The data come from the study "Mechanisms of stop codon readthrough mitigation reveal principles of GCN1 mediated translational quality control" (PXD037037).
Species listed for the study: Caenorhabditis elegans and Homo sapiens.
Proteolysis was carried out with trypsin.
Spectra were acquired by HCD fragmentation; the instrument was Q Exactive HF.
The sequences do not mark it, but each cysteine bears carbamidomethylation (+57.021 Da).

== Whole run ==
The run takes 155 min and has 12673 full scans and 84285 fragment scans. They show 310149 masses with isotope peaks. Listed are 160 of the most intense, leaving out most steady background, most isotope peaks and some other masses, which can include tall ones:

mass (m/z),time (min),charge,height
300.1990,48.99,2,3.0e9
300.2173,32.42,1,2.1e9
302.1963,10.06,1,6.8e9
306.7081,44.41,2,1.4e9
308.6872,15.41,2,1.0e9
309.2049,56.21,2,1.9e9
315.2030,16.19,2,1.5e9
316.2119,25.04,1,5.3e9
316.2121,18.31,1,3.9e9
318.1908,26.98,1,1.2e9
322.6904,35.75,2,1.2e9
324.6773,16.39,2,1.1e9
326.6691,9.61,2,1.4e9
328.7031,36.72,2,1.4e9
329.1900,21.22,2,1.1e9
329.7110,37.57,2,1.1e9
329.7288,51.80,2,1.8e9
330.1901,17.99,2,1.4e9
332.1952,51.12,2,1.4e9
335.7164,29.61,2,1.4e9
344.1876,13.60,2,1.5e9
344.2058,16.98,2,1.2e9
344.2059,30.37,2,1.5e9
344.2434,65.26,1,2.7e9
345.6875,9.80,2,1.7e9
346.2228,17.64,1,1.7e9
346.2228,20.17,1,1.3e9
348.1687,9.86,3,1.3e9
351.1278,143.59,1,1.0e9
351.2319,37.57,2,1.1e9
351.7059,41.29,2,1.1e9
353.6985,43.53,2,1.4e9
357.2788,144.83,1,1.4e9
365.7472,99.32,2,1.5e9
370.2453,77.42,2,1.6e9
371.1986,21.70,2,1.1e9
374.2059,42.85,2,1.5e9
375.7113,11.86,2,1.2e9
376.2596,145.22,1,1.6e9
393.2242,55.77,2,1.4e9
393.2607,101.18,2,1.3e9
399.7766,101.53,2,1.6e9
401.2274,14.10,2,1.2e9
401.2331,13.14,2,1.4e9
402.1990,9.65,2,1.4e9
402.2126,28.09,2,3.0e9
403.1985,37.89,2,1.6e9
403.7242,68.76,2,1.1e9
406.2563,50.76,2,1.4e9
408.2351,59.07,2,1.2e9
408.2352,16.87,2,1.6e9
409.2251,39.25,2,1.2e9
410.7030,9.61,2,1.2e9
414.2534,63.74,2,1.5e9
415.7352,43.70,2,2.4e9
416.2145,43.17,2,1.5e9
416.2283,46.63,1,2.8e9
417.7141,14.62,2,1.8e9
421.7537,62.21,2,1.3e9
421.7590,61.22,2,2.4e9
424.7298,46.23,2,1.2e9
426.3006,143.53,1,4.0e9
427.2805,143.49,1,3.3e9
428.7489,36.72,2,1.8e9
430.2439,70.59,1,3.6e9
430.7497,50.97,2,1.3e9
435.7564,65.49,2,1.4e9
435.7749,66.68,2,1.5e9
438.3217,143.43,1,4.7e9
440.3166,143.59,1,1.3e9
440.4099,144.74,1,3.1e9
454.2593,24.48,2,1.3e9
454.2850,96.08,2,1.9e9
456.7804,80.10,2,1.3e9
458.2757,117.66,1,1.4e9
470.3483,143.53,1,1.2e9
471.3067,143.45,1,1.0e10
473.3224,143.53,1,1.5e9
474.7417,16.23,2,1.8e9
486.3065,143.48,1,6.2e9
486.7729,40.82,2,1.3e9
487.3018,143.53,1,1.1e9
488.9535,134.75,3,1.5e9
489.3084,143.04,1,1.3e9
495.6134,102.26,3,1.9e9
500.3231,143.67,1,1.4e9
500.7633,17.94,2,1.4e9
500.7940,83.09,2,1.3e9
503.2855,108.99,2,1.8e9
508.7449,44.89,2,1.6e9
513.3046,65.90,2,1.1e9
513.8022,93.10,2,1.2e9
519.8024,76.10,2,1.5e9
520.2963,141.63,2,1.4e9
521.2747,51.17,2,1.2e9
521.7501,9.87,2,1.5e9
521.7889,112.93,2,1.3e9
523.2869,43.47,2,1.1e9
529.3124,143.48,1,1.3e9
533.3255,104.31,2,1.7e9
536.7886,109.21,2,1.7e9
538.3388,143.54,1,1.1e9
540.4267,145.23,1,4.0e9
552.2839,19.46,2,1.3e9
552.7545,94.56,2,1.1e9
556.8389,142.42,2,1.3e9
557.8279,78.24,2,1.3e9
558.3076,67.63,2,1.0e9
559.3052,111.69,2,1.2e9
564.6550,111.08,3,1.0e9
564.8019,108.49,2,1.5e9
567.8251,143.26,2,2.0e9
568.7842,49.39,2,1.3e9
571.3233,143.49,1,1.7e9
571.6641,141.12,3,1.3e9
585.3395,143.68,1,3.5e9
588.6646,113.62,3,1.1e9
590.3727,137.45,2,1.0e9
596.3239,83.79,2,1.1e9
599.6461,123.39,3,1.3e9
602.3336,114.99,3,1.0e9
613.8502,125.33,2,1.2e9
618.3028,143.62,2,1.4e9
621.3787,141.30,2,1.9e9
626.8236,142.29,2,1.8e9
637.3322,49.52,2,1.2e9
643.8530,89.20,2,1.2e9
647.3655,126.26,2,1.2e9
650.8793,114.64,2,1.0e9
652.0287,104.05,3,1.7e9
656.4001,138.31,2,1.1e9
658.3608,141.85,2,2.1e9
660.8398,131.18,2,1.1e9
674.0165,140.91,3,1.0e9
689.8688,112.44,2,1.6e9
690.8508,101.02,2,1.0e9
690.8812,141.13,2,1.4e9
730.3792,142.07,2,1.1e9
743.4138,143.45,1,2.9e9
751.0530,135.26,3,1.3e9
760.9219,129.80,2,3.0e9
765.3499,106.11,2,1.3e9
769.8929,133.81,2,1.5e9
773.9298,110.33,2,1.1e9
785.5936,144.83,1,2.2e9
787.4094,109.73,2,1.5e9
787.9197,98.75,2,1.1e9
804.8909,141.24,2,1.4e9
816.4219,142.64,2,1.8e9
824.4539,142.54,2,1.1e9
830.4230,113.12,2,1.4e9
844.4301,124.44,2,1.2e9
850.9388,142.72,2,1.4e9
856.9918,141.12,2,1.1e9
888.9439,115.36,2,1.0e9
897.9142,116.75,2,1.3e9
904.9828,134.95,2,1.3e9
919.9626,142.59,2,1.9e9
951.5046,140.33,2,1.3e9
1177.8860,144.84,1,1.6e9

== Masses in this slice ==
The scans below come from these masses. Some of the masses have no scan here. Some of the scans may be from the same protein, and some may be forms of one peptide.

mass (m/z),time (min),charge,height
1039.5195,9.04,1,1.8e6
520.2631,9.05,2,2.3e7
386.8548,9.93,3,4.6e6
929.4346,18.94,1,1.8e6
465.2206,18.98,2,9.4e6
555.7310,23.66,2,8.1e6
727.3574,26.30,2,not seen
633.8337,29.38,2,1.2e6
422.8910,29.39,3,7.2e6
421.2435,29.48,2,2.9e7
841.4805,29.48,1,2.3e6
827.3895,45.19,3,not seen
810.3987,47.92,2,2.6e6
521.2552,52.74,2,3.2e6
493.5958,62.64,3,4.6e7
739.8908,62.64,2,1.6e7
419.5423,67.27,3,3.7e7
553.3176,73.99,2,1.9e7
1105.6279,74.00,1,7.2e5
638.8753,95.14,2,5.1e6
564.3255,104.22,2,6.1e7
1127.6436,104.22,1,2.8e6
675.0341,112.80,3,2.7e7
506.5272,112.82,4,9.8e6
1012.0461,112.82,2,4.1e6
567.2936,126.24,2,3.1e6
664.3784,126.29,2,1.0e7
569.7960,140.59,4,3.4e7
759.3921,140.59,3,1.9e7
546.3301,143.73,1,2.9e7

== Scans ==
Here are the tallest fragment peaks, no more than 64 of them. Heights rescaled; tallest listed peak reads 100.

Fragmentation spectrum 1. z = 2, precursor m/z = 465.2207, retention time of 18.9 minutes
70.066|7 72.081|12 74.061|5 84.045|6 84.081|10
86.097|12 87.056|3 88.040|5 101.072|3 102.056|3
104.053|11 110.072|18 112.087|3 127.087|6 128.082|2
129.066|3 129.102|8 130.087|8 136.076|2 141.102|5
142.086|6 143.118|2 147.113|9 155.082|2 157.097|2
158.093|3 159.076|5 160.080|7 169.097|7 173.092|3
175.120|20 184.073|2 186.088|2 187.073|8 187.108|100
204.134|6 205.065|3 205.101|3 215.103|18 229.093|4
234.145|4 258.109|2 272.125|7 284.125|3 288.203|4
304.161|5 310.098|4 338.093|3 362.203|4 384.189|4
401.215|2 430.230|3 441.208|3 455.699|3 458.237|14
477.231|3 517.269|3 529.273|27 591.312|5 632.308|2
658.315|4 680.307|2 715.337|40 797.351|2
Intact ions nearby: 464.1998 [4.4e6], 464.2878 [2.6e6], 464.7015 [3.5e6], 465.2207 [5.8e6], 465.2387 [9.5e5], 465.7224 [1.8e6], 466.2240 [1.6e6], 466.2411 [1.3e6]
Suggested sequence: DVGEAGPER (prob. 0.99)
Protein: Putative aminopeptidase W07G4.4 (lap-2, Q27245)
Fragment annotation:
- 70.066: immonium P
- 72.081: immonium V
- 84.045: immonium E-H2O
- 88.040: a1
- 101.072: AG-CO internal
- 102.056: immonium E
- 112.087: immonium R-NH3
- 127.087: GP-CO internal
- 129.066: AG internal
- 129.102: VG-CO internal
- 155.082: GP internal
- 157.097: VG internal
- 158.093: y1-NH3
- 159.076: GE-CO internal
- 175.120: y1
- 187.073: GE internal
- 187.108: a2
- 215.103: b2
- 258.109: GEA internal
- 272.125: b3
- 284.125: GPE internal
- 304.161: y2
- 384.189: y3-NH3
- 401.215: y3
- 441.208: y4-NH3
- 458.237: y4
- 529.273: y5
- 658.315: y6
- 715.337: y7

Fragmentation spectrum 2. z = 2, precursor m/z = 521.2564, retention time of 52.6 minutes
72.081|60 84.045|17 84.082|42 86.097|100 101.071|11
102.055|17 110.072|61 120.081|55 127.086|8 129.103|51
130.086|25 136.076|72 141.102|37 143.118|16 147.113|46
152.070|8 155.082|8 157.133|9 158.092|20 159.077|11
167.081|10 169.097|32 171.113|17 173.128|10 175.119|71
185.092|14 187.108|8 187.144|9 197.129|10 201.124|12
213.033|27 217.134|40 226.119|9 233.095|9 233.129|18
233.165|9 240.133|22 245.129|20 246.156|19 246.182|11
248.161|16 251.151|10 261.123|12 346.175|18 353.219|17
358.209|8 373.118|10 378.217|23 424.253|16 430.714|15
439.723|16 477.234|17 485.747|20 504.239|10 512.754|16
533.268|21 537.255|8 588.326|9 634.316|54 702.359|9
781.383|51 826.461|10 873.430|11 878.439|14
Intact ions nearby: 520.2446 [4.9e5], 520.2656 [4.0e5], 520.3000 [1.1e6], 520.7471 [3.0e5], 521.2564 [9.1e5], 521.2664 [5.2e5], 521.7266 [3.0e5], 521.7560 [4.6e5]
Suggested sequence: YPFTSAEAR (prob. 0.99)
Protein: Ribonucleoside-diphosphate reductase large subunit (rnr-1, Q03604)
Fragment annotation:
- 84.045: immonium E-H2O
- 102.055: immonium E
- 120.081: immonium F
- 136.076: immonium Y
- 158.092: y1-NH3
- 175.119: y1
- 233.129: a2
- 246.156: y2
- 261.123: b2
- 346.175: PFT internal
- 430.714: y8-H2O++
- 439.723: y8++
- 533.268: y5
- 634.316: y6
- 781.383: y7
- 878.439: y8

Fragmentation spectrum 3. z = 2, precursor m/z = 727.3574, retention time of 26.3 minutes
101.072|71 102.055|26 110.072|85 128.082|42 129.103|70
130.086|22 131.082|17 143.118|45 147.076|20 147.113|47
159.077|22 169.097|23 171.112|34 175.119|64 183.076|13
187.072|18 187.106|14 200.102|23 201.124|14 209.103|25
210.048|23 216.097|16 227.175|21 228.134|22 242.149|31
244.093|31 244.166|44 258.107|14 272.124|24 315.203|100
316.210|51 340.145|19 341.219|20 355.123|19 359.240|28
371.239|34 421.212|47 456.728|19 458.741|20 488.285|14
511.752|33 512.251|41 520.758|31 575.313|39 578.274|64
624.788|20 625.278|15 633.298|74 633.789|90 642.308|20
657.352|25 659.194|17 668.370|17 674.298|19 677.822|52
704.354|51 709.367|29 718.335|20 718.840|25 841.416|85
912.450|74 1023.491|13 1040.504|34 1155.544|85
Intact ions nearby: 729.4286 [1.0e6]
Suggested sequence: VAQN(+0.98)QAHESELAR (prob. 0.99)
Protein: Ribosome-binding protein 1 (tcc-1, Q9GRZ9)
Fragment annotation:
- 101.072: immonium Q
- 102.055: immonium E
- 110.072: immonium H
- 143.118: a2
- 171.112: b2
- 175.119: y1
- 200.102: AQ internal
- 209.103: AH internal
- 216.097: QN(+0.98)-CO internal
- 244.093: QN(+0.98) internal
- 359.240: y3
- 421.212: y7++
- 456.728: y8++
- 488.285: y4
- 511.752: y9-H2O++
- 512.251: y9-NH3++
- 520.758: y9++
- 575.313: y5
- 578.274: y10++
- 633.298: y11-H2O++
- 633.789: y11-NH3++
- 642.308: y11++
- 677.822: y12++
- 704.354: y6
- 718.840: p-NH3++
- 841.416: y7
- 912.450: y8
- 1023.491: y9-NH3
- 1040.504: y9
- 1155.544: y10

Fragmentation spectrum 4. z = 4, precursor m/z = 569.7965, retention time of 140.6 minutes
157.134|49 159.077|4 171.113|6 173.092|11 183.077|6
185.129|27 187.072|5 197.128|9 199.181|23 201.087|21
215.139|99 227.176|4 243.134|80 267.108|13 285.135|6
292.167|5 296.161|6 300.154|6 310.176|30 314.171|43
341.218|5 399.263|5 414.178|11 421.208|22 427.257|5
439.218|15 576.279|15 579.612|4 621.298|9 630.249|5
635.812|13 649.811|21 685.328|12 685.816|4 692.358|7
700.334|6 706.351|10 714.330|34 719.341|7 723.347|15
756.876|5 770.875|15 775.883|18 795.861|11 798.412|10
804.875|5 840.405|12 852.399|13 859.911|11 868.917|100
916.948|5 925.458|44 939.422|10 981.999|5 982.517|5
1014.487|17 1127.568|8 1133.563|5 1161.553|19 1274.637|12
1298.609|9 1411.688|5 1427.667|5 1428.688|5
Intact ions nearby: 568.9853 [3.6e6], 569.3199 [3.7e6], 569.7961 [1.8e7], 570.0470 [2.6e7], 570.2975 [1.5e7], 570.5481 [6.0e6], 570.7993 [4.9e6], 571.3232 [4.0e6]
Suggested sequence: LEALIGELNRDISEFHEYK (prob. 0.99)
Protein: Ribosome-binding protein 1 (tcc-1, Q9GRZ9)
Fragment annotation:
- 157.134: AL-CO internal
- 159.077: GE-CO internal
- 171.113: IG internal
- 173.092: EA-CO internal
- 183.077: EA-H2O internal
- 185.129: AL internal
- 187.072: GE internal
- 199.181: LI-CO internal
- 201.087: EA internal
- 215.139: a2
- 227.176: LI internal
- 243.134: b2
- 267.108: HE internal
- 285.135: FH internal
- 292.167: y2-H2O
- 296.161: b3-H2O
- 300.154: IGE internal
- 310.176: y2
- 314.171: b3
- 399.263: a4
- 414.178: EFH internal
- 421.208: y3-H2O
- 427.257: b4
- 439.218: y3
- 576.279: y4
- 579.612: y14+++
- 719.341: y11++
- 723.347: y5
- 775.883: y12++
- 840.405: y13++
- 859.911: y14-H2O++
- 868.917: y14++
- 916.948: y15-NH3++
- 925.458: y15++
- 939.422: y7
- 981.999: y16++

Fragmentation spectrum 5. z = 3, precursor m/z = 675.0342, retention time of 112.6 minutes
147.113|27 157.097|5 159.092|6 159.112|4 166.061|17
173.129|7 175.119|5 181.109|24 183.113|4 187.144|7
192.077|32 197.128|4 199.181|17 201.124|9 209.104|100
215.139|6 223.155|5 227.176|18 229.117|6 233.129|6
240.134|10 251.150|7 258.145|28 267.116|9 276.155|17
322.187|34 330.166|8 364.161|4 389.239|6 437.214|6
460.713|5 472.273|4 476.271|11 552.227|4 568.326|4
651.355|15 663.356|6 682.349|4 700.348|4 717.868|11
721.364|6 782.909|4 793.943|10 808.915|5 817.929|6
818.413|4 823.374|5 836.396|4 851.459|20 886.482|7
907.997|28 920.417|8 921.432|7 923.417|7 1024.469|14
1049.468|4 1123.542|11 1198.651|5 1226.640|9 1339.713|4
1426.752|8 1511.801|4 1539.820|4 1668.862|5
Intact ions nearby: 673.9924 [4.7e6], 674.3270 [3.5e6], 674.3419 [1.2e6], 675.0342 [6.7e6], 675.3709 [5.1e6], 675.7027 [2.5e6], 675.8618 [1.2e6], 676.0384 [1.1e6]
Suggested sequence: AHLDTIEQLREQISIEK (prob. 0.99)
Protein: Ribosome-binding protein 1 (tcc-1, Q9GRZ9)
Fragment annotation:
- 147.113: y1
- 173.129: IS-CO internal
- 181.109: a2
- 183.113: IS-H2O internal
- 187.144: TI-CO internal
- 197.128: TI-H2O internal
- 201.124: IS internal
- 209.104: b2
- 215.139: TI internal
- 223.155: HL-CO internal
- 229.117: LD internal
- 251.150: HL internal
- 258.145: y2-H2O
- 276.155: y2
- 322.187: b3
- 330.166: LDT internal
- 389.239: y3
- 437.214: b4
- 476.271: y4
- 651.355: y16+++
- 717.868: b12++
- 793.943: y13++
- 817.929: b14++
- 851.459: y14++
- 907.997: y15++

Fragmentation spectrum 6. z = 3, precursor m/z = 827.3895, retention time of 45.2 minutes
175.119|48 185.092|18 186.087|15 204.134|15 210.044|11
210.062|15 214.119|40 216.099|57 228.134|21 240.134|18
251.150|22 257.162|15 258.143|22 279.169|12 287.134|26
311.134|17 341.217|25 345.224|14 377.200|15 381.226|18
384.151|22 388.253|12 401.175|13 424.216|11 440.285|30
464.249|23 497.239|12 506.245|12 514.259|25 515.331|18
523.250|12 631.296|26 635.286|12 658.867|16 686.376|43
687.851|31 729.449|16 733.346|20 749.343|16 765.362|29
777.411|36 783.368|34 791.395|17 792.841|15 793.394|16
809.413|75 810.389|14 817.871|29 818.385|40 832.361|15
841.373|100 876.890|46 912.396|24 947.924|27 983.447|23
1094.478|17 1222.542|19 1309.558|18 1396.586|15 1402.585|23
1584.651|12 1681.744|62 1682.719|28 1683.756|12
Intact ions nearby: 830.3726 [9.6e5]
Suggested sequence: TNANLAAAAPSTSSGASKEDEETEK selected as M+1 (prob. 0.99)
Protein: Ribosome-binding protein 1 (tcc-1, Q9GRZ9)
Fragment annotation:
- 214.119: AAA internal
- 216.099: b2
- 240.134: AAP internal
- 258.143: y2-H2O
- 287.134: b3
- 377.200: y3
- 384.151: b4-NH3
- 401.175: b4
- 497.239: b5-NH3
- 506.245: y4
- 514.259: b5
- 635.286: y5
- 792.841: y15++
- 832.361: y16-H2O++
- 841.373: y16++
- 876.890: y17++
- 912.396: y18++
- 947.924: y19++
- 983.447: y20++
- 1094.478: y9
- 1222.542: y11
- 1309.558: y12
- 1396.586: y13
- 1681.744: y16

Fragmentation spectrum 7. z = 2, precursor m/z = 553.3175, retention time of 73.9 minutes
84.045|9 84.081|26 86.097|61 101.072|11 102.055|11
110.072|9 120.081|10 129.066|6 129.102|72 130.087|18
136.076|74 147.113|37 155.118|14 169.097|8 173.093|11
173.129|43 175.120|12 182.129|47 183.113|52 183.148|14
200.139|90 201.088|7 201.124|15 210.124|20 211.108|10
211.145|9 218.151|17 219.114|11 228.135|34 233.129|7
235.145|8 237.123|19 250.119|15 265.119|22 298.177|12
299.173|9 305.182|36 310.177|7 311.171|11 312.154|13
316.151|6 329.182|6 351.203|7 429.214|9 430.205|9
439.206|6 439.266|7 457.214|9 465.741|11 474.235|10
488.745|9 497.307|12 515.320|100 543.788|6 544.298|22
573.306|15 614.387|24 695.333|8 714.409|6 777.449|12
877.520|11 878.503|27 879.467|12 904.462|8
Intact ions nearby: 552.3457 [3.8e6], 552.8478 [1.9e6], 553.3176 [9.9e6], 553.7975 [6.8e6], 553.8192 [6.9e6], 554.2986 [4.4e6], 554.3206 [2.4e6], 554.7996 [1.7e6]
Suggested sequence: QVTYVPLSAK (prob. 0.99)
Protein: Aspartic protease 1 (asp-1, G5EEI4)
Fragment annotation:
- 84.045: immonium Q-NH3
- 84.081: immonium K-NH3
- 86.097: immonium L/I
- 101.072: a1
- 129.102: y1-H2O
- 130.087: y1-NH3
- 136.076: immonium Y
- 147.113: y1
- 183.148: PL-CO internal
- 200.139: a2
- 201.124: y2-NH3
- 210.124: b2-H2O
- 211.108: b2-NH3
- 211.145: PL internal
- 218.151: y2
- 228.135: b2
- 237.123: TY-CO internal
- 265.119: TY internal
- 298.177: PLS internal
- 305.182: y3
- 311.171: b3-H2O
- 312.154: b3-NH3
- 329.182: b3
- 474.235: b4-H2O
- 497.307: y5-H2O
- 515.320: y5
- 573.306: b5-H2O
- 614.387: y6
- 777.449: y7
- 878.503: y8

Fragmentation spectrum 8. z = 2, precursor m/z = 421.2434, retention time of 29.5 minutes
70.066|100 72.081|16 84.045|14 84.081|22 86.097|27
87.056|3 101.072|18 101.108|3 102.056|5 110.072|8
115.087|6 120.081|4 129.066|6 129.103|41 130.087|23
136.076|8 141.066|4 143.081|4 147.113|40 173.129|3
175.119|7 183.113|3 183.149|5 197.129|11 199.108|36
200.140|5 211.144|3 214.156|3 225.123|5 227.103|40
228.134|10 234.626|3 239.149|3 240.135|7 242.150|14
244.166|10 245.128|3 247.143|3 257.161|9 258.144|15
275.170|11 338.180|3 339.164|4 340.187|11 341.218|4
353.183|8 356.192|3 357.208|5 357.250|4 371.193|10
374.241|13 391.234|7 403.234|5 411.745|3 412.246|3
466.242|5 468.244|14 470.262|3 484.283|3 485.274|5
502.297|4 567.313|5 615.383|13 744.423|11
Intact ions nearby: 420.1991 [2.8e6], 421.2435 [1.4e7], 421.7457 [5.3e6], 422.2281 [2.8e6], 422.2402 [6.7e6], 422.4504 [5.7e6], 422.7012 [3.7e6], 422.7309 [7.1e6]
Suggested sequence: PEIQVQK (prob. 0.99)
Protein: Ribosome-binding protein 1 (tcc-1, Q9GRZ9)
Fragment annotation:
- 70.066: immonium P
- 72.081: immonium V
- 84.045: immonium E-H2O
- 84.081: immonium K-NH3
- 86.097: immonium L/I
- 101.072: immonium Q
- 101.108: immonium K
- 102.056: immonium E
- 129.103: y1-H2O
- 130.087: y1-NH3
- 147.113: y1
- 199.108: a2
- 200.140: QV-CO internal
- 214.156: IQ-CO internal
- 227.103: b2
- 228.134: QV internal
- 242.150: IQ internal
- 257.161: y2-H2O
- 258.144: y2-NH3
- 275.170: y2
- 340.187: b3
- 341.218: IQV internal
- 353.183: EIQ-H2O internal
- 356.192: QVQ internal
- 357.208: y3-NH3
- 371.193: EIQ internal
- 374.241: y3
- 468.244: b4
- 470.262: EIQV internal
- 485.274: y4-NH3
- 502.297: y4
- 567.313: b5
- 615.383: y5
- 744.423: y6

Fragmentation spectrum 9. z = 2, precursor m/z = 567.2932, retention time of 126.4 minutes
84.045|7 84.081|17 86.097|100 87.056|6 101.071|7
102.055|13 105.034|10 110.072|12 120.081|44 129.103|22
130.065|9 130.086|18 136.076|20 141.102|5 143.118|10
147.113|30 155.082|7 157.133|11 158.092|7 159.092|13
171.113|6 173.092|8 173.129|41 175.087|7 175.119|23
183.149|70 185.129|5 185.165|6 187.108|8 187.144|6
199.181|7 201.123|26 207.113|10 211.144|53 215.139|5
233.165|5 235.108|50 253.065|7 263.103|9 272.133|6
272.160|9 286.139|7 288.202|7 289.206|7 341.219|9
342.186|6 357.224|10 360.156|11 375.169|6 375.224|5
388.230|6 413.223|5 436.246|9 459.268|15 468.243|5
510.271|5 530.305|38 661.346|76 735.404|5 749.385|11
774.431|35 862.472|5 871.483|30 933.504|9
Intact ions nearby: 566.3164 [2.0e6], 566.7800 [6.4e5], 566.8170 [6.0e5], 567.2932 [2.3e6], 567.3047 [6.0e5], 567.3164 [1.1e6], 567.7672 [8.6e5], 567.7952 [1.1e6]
Suggested sequence: DFPLMAAVNR (prob. 0.99)
Protein: Putative aminopeptidase W07G4.4 (lap-2, Q27245)
Fragment annotation:
- 86.097: immonium L/I
- 87.056: immonium N
- 120.081: immonium F
- 143.118: AV-CO internal
- 158.092: y1-NH3
- 171.113: AV internal
- 175.119: y1
- 183.149: PL-CO internal
- 211.144: PL internal
- 235.108: a2
- 263.103: b2
- 272.133: y2-NH3
- 342.186: PLM internal
- 360.156: b3
- 388.230: y3
- 413.223: PLMA internal
- 436.246: y8++
- 459.268: y4
- 530.305: y5
- 661.346: y6
- 774.431: y7
- 871.483: y8

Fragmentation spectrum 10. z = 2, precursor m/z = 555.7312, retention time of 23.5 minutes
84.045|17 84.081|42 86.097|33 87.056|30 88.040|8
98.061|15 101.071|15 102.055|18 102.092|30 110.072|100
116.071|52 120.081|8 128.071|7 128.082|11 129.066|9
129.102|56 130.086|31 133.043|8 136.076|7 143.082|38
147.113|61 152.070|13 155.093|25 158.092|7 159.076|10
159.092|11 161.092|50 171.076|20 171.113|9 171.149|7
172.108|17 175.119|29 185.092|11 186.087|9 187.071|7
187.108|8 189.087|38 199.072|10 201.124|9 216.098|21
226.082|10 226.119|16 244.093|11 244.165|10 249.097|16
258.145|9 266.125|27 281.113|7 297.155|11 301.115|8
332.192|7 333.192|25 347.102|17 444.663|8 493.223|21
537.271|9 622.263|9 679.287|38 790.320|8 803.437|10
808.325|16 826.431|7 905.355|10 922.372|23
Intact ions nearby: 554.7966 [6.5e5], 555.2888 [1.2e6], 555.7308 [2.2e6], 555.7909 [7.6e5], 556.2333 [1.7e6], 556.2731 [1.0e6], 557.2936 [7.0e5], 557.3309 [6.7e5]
Suggested sequence: STNEGECWK (prob. 0.99)
Protein: Ribosome-binding protein 1 (tcc-1, Q9GRZ9)
Fragment annotation:
- 84.045: immonium E-H2O
- 84.081: immonium K-NH3
- 87.056: immonium N
- 102.055: immonium E
- 129.102: y1-H2O
- 130.086: y1-NH3
- 133.043: immonium C(cam)
- 147.113: y1
- 159.092: immonium W
- 161.092: a2
- 171.076: b2-H2O
- 189.087: b2
- 301.115: NEG internal
- 333.192: y2
- 347.102: GEC internal
- 493.223: y3
- 622.263: y4
- 679.287: y5
- 790.320: y6-H2O
- 808.325: y6
- 922.372: y7

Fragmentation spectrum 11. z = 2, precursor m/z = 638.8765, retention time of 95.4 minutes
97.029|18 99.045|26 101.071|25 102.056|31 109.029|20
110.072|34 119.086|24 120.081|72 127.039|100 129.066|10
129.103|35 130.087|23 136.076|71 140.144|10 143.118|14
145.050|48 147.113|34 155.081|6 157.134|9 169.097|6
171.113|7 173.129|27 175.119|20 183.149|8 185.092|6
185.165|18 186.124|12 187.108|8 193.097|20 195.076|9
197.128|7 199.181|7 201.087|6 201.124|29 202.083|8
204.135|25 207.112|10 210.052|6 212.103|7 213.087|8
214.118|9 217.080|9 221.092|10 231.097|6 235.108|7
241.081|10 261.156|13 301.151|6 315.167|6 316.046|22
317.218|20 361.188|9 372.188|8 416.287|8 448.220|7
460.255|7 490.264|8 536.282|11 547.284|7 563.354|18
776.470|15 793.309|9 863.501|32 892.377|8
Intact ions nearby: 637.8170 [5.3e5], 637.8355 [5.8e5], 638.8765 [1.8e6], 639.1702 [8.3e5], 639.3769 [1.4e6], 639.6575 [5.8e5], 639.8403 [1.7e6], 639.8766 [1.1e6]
Suggested sequence: unassigned

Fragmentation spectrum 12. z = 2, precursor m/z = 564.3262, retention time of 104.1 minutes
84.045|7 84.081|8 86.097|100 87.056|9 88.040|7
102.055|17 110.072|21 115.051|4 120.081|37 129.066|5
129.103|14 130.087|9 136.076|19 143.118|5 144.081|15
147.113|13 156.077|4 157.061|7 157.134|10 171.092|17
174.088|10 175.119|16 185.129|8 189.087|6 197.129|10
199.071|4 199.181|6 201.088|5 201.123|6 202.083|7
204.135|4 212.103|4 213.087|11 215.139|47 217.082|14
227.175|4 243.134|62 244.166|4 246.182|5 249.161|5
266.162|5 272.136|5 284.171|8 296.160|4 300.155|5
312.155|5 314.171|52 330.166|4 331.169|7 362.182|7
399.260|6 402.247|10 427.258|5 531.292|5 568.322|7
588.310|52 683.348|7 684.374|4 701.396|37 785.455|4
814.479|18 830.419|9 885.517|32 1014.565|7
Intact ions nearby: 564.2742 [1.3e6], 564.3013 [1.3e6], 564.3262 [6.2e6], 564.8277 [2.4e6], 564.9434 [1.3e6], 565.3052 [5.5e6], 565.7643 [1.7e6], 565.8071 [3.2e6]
Compared with scan 4, the neutral mass is about 1148.52 Da lighter. The peaks in common include that scan's b2, b3 and b4.
Suggested sequence: LEALIGELNR (prob. 0.99)
Protein: Ribosome-binding protein 1 (tcc-1, Q9GRZ9)
Fragment annotation:
- 84.045: immonium E-H2O
- 86.097: immonium L/I
- 87.056: immonium N
- 102.055: immonium E
- 157.134: AL-CO internal
- 175.119: y1
- 185.129: AL internal
- 199.181: LI-CO internal
- 201.088: EA internal
- 215.139: a2
- 227.175: LI internal
- 243.134: b2
- 272.136: y2-NH3
- 296.160: b3-H2O
- 300.155: IGE internal
- 314.171: b3
- 399.260: a4
- 402.247: y3
- 427.258: b4
- 531.292: y4
- 588.310: y5
- 684.374: y6-NH3
- 701.396: y6
- 814.479: y7
- 885.517: y8
- 1014.565: y9

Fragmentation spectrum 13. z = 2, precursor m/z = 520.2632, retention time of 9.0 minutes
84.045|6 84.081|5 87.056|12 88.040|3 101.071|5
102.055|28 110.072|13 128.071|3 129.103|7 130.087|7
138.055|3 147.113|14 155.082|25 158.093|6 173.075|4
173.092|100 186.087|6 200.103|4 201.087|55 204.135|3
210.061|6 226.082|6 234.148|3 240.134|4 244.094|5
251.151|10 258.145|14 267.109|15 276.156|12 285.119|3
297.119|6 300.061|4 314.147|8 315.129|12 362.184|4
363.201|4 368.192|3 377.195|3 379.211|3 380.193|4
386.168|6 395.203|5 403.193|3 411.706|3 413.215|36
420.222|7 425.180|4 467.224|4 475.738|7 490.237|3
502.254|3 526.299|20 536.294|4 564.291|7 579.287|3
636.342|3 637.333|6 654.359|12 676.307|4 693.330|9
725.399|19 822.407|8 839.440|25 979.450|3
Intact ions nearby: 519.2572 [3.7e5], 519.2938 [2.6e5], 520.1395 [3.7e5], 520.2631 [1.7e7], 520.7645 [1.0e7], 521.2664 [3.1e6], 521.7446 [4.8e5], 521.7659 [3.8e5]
Suggested sequence: AENAQLHEK (prob. 0.99)
Protein: Ribosome-binding protein 1 (tcc-1, Q9GRZ9)
Fragment annotation:
- 84.045: immonium E-H2O
- 84.081: immonium K-NH3
- 87.056: immonium N
- 101.071: immonium Q
- 102.055: immonium E
- 110.072: immonium H
- 129.103: y1-H2O
- 130.087: y1-NH3
- 147.113: y1
- 158.093: NA-CO internal
- 173.092: a2
- 186.087: NA internal
- 200.103: AQ internal
- 201.087: b2
- 226.082: EN-H2O internal
- 244.094: EN internal
- 251.151: LH internal
- 258.145: y2-H2O
- 267.109: HE internal
- 276.156: y2
- 297.119: b3-H2O
- 314.147: NAQ internal
- 315.129: b3
- 362.184: LHE-H2O internal
- 363.201: y6++
- 379.211: QLH internal
- 380.193: LHE internal
- 386.168: b4
- 395.203: y3-H2O
- 411.706: y7-NH3++
- 413.215: y3
- 420.222: y7++
- 475.738: y8-H2O++
- 526.299: y4
- 636.342: y5-H2O
- 637.333: y5-NH3
- 654.359: y5
- 725.399: y6
- 822.407: y7-NH3
- 839.440: y7

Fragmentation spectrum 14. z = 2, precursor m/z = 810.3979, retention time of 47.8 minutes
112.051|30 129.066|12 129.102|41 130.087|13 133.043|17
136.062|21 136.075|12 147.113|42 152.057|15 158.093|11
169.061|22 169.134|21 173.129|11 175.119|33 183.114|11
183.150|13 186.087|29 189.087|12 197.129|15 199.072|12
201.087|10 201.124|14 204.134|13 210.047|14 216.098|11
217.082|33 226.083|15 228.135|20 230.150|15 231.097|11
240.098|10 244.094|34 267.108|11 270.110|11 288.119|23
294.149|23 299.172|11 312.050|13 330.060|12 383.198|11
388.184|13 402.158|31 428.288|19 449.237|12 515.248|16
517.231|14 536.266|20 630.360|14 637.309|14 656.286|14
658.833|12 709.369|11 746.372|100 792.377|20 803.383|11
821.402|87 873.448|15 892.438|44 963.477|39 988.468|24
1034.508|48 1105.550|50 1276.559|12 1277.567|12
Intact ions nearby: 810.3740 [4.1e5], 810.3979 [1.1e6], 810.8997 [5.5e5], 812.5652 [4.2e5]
Suggested sequence: TN(+0.98)ANLAAAAPSTSSGASK (prob. 0.95)
Protein: Ribosome-binding protein 1 (tcc-1, Q9GRZ9)
Fragment annotation:
- 129.102: y1-H2O
- 130.087: y1-NH3
- 147.113: y1
- 189.087: a2
- 199.072: b2-H2O
- 216.098: SGA internal
- 217.082: b2
- 270.110: b3-H2O
- 288.119: b3
- 299.172: ANL internal
- 402.158: b4
- 449.237: y5
- 515.248: b5
- 536.266: y6
- 637.309: y7
- 803.383: y9-H2O
- 821.402: y9
- 892.438: y10
- 963.477: y11
- 1034.508: y12
- 1105.550: y13

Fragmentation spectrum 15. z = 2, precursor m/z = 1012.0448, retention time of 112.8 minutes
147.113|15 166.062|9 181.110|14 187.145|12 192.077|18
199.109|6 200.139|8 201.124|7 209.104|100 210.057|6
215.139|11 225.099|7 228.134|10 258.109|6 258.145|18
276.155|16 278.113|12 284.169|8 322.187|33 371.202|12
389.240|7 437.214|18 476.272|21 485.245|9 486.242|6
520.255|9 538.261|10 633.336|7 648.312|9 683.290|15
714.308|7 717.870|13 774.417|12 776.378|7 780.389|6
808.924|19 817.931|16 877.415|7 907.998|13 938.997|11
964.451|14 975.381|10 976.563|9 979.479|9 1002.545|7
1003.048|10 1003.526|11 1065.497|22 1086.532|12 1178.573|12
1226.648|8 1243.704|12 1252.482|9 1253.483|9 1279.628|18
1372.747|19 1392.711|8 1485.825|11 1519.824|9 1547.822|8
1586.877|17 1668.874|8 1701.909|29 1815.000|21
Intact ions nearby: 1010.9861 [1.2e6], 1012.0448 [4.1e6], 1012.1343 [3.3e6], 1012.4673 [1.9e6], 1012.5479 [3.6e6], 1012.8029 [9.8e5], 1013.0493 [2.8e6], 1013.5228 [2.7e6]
The same neutral mass as scan 5, in a different charge state and at about the same time. The peaks in common include that scan's b4, b12++, b14++, y1, y2, y3, y4 and y15++.
Suggested sequence: AHLDTIEQLREQISIEK (prob. 0.99)
Protein: Ribosome-binding protein 1 (tcc-1, Q9GRZ9)
Fragment annotation:
- 147.113: y1
- 181.110: a2
- 187.145: TI-CO internal
- 201.124: IS internal
- 209.104: b2
- 215.139: TI internal
- 258.109: EQ internal
- 258.145: y2-H2O
- 276.155: y2
- 322.187: b3
- 389.240: y3
- 437.214: b4
- 476.272: y4
- 520.255: b5-H2O
- 538.261: b5
- 633.336: b6-H2O
- 717.870: b12++
- 774.417: b13++
- 780.389: b7
- 808.924: b14-H2O++
- 817.931: b14++
- 907.998: y15++
- 938.997: b16++
- 1003.048: p-H2O++
- 1003.526: p-NH3++
- 1243.704: y10
- 1372.747: y11
- 1485.825: y12
- 1519.824: a13
- 1547.822: b13
- 1586.877: y13
- 1701.909: y14
- 1815.000: y15

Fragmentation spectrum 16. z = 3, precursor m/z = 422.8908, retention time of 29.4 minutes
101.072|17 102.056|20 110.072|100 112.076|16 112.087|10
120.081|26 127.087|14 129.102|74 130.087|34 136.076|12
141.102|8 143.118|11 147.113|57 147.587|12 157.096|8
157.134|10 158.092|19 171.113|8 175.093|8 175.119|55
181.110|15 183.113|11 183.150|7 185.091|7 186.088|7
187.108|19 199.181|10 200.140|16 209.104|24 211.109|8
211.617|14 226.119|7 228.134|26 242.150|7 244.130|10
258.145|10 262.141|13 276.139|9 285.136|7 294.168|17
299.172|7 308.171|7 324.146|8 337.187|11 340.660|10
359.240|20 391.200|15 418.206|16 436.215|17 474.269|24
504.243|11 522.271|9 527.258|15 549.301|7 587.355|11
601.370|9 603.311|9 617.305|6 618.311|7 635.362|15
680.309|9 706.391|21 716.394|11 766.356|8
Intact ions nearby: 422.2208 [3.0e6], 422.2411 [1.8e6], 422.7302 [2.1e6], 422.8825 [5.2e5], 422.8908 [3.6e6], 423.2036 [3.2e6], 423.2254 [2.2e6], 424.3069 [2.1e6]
Suggested sequence: RHQEELDALR (prob. 0.99)
Protein: Ribosome-binding protein 1 (tcc-1, Q9GRZ9)
Fragment annotation:
- 101.072: immonium Q
- 102.056: immonium E
- 110.072: immonium H
- 112.087: immonium R-NH3
- 147.587: b2++
- 158.092: y1-NH3
- 175.119: y1
- 211.617: b3++
- 276.139: b4++
- 294.168: b2
- 340.660: b5++
- 359.240: y3
- 474.269: y4
- 587.355: y5
- 680.309: b5
- 716.394: y6

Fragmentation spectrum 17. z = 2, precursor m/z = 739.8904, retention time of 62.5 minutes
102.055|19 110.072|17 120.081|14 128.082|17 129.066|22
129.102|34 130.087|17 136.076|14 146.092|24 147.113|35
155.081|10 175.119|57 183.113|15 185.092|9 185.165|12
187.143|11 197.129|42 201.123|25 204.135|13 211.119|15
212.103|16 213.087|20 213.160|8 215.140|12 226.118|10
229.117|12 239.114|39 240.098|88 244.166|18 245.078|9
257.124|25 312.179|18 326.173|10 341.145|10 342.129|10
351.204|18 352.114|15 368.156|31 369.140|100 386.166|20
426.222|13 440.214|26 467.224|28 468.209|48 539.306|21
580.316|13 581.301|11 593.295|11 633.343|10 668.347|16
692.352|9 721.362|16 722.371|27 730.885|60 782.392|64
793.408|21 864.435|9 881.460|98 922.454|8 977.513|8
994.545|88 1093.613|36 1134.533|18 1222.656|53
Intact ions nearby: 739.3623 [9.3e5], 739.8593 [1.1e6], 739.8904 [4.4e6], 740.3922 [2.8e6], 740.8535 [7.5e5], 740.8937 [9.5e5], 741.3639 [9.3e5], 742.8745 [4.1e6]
Suggested sequence: QQEVIVNELNHR (prob. 0.99)
Protein: Ribosome-binding protein 1 (tcc-1, Q9GRZ9)
Fragment annotation:
- 102.055: immonium E
- 110.072: immonium H
- 175.119: y1
- 185.165: VI-CO internal
- 201.123: EV-CO internal
- 213.160: VI internal
- 229.117: EV internal
- 239.114: b2-H2O
- 240.098: b2-NH3
- 257.124: b2
- 312.179: y2
- 368.156: b3-H2O
- 369.140: b3-NH3
- 386.166: b3
- 426.222: y3
- 467.224: b4-H2O
- 468.209: b4-NH3
- 539.306: y4
- 580.316: b5-H2O
- 668.347: y5
- 730.885: p-H2O++
- 782.392: y6
- 864.435: y7-NH3
- 881.460: y7
- 977.513: y8-NH3
- 994.545: y8
- 1093.613: y9
- 1222.656: y10

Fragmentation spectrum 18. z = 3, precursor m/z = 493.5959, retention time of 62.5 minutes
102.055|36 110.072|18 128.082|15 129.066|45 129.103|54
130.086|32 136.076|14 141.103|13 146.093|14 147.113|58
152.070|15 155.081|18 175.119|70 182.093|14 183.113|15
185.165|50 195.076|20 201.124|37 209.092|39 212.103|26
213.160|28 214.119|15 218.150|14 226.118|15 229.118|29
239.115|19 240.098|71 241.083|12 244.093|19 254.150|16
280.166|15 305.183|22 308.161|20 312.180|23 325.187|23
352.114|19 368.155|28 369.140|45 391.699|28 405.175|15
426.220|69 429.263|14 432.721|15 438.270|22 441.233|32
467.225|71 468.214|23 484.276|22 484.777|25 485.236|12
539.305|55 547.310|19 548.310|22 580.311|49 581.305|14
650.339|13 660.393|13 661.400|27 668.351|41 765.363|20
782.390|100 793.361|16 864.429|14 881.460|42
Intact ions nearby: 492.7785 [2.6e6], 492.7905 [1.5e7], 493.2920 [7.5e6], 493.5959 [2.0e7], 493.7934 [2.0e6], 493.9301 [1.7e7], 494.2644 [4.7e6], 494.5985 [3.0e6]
The same neutral mass as scan 17, in a different charge state and at about the same time. Shared peaks include scan 17's y1, y2, y3, y4, y5, y6 and y7.
Suggested sequence: QQEVIVNELNHR (prob. 0.99)
Protein: Ribosome-binding protein 1 (tcc-1, Q9GRZ9)
Fragment annotation:
- 102.055: immonium E
- 110.072: immonium H
- 175.119: y1
- 185.165: VI-CO internal
- 201.124: EV-CO internal
- 213.160: VI internal
- 214.119: VN internal
- 229.118: EV internal
- 239.115: b2-H2O
- 240.098: b2-NH3
- 244.093: NE internal
- 312.180: y2
- 368.155: b3-H2O
- 369.140: b3-NH3
- 391.699: y6++
- 426.220: y3
- 432.721: y7-NH3++
- 441.233: y7++
- 467.225: b4-H2O
- 468.214: b4-NH3
- 485.236: b4
- 539.305: y4
- 547.310: y9++
- 580.311: b5-H2O
- 650.339: y5-H2O
- 668.351: y5
- 765.363: y6-NH3
- 782.390: y6
- 864.429: y7-NH3
- 881.460: y7

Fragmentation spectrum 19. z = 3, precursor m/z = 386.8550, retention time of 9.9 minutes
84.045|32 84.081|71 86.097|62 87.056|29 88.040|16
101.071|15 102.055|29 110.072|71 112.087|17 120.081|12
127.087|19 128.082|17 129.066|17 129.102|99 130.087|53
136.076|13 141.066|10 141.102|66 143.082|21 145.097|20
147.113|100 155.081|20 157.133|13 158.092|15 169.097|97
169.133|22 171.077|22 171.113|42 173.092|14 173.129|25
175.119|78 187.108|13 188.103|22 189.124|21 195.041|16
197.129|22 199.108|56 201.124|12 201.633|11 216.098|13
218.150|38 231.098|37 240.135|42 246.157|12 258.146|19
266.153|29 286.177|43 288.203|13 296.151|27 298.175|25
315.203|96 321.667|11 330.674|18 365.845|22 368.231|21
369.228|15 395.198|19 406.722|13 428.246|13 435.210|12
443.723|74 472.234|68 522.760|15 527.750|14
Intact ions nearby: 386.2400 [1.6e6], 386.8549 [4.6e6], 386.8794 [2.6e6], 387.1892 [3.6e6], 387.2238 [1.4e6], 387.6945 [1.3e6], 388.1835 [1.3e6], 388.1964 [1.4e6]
Suggested sequence: NTGPEEERAR (prob. 0.99)
Protein: Ribonucleoside-diphosphate reductase large subunit (rnr-1, Q03604)
Fragment annotation:
- 84.045: immonium E-H2O
- 87.056: a1
- 102.055: immonium E
- 112.087: immonium R-NH3
- 158.092: y1-NH3
- 175.119: y1
- 188.103: a2
- 201.633: y3++
- 216.098: b2
- 246.157: y2
- 266.153: y4++
- 296.151: y7+++
- 321.667: y5-H2O++
- 330.674: y5++
- 395.198: y6++
- 435.210: y7-NH3++
- 443.723: y7++
- 472.234: y8++
- 522.760: y9++

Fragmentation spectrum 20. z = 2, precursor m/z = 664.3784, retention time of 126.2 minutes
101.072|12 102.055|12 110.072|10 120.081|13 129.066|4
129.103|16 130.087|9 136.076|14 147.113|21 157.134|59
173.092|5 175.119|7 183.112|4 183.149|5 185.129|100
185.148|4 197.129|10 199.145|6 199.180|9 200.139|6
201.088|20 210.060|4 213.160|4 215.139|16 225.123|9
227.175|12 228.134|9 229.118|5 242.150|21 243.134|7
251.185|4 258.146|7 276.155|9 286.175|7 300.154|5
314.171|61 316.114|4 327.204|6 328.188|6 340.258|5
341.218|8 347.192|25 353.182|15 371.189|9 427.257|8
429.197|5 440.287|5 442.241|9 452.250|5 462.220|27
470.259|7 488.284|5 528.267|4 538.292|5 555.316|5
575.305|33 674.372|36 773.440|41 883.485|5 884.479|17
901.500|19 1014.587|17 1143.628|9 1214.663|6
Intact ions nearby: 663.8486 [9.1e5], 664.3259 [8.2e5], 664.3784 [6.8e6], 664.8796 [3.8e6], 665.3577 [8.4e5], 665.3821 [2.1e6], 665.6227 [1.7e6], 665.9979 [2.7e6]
Suggested sequence: LAELQVVLDAEK (prob. 0.99)
Protein: Ribosome-binding protein 1 (tcc-1, Q9GRZ9)
Fragment annotation:
- 101.072: immonium Q
- 102.055: immonium E
- 129.103: y1-H2O
- 130.087: y1-NH3
- 147.113: y1
- 157.134: a2
- 173.092: AE-CO internal
- 185.129: b2
- 199.145: VV internal
- 200.139: QV-CO internal
- 201.088: AE internal
- 213.160: VL internal
- 215.139: EL-CO internal
- 225.123: EL-H2O internal
- 228.134: QV internal
- 229.118: LD internal
- 242.150: LQ internal
- 243.134: EL internal
- 258.146: y2-H2O
- 276.155: y2
- 286.175: a3
- 300.154: LDA internal
- 314.171: b3
- 316.114: DAE internal
- 327.204: QVV internal
- 328.188: VLD internal
- 341.218: LQV internal
- 347.192: y3
- 427.257: b4
- 429.197: LDAE internal
- 440.287: LQVV internal
- 462.220: y4
- 470.259: ELQV internal
- 538.292: b5-NH3
- 555.316: b5
- 575.305: y5
- 674.372: y6
- 773.440: y7
- 883.485: y8-H2O
- 884.479: y8-NH3
- 901.500: y8
- 1014.587: y9
- 1143.628: y10
- 1214.663: y11

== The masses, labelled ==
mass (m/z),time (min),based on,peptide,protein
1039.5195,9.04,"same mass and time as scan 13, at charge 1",AENAQLHEK,tcc-1
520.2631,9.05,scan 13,AENAQLHEK,tcc-1
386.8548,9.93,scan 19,NTGPEEERAR,rnr-1
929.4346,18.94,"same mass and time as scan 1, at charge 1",DVGEAGPER,lap-2
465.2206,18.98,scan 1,DVGEAGPER,lap-2
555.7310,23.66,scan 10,STNEGECWK,tcc-1
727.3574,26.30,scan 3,VAQN(+0.98)QAHESELAR,tcc-1
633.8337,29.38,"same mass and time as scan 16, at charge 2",RHQEELDALR,tcc-1
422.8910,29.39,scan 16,RHQEELDALR,tcc-1
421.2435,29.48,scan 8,PEIQVQK,tcc-1
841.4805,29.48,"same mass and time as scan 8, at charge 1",PEIQVQK,tcc-1
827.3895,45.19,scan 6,TNANLAAAAPSTSSGASKEDEETEK selected as M+1,tcc-1
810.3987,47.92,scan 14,TN(+0.98)ANLAAAAPSTSSGASK,tcc-1
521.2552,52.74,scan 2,YPFTSAEAR,rnr-1
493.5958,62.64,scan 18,QQEVIVNELNHR,tcc-1
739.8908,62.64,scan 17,QQEVIVNELNHR,tcc-1
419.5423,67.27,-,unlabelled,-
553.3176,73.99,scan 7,QVTYVPLSAK,asp-1
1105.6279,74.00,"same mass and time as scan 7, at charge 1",QVTYVPLSAK,asp-1
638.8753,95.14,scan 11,unlabelled,-
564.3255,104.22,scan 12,LEALIGELNR,tcc-1
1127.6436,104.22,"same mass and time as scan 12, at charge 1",LEALIGELNR,tcc-1
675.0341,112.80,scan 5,AHLDTIEQLREQISIEK,tcc-1
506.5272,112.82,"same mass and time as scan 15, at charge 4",AHLDTIEQLREQISIEK,tcc-1
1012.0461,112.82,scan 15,AHLDTIEQLREQISIEK,tcc-1
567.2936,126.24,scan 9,DFPLMAAVNR,lap-2
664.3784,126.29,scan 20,LAELQVVLDAEK,tcc-1
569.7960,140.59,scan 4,LEALIGELNRDISEFHEYK,tcc-1
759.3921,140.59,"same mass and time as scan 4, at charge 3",LEALIGELNRDISEFHEYK,tcc-1
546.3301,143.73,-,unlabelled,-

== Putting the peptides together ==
- Scans 1 and 9: 2 peptides of Putative aminopeptidase W07G4.4 (lap-2, Q27245). These scans cover residues 189-197 and 230-239 of its 522 residues.
- Scans 2 and 19: 2 peptides of Ribonucleoside-diphosphate reductase large subunit (rnr-1, Q03604). These scans cover residues 323-332 and 523-531 of its 788 residues.
- Scans 3, 4, 5, 6, 8, 10, 12, 13, 14, 15, 16, 17, 18 and 20: 12 peptides of Ribosome-binding protein 1 (tcc-1, Q9GRZ9). These scans cover residues 113-119, 236-248, 409-427, 429-440, 443-459, 462-473, 496-520, 523-531, 633-641 and 663-672 of its 676 residues.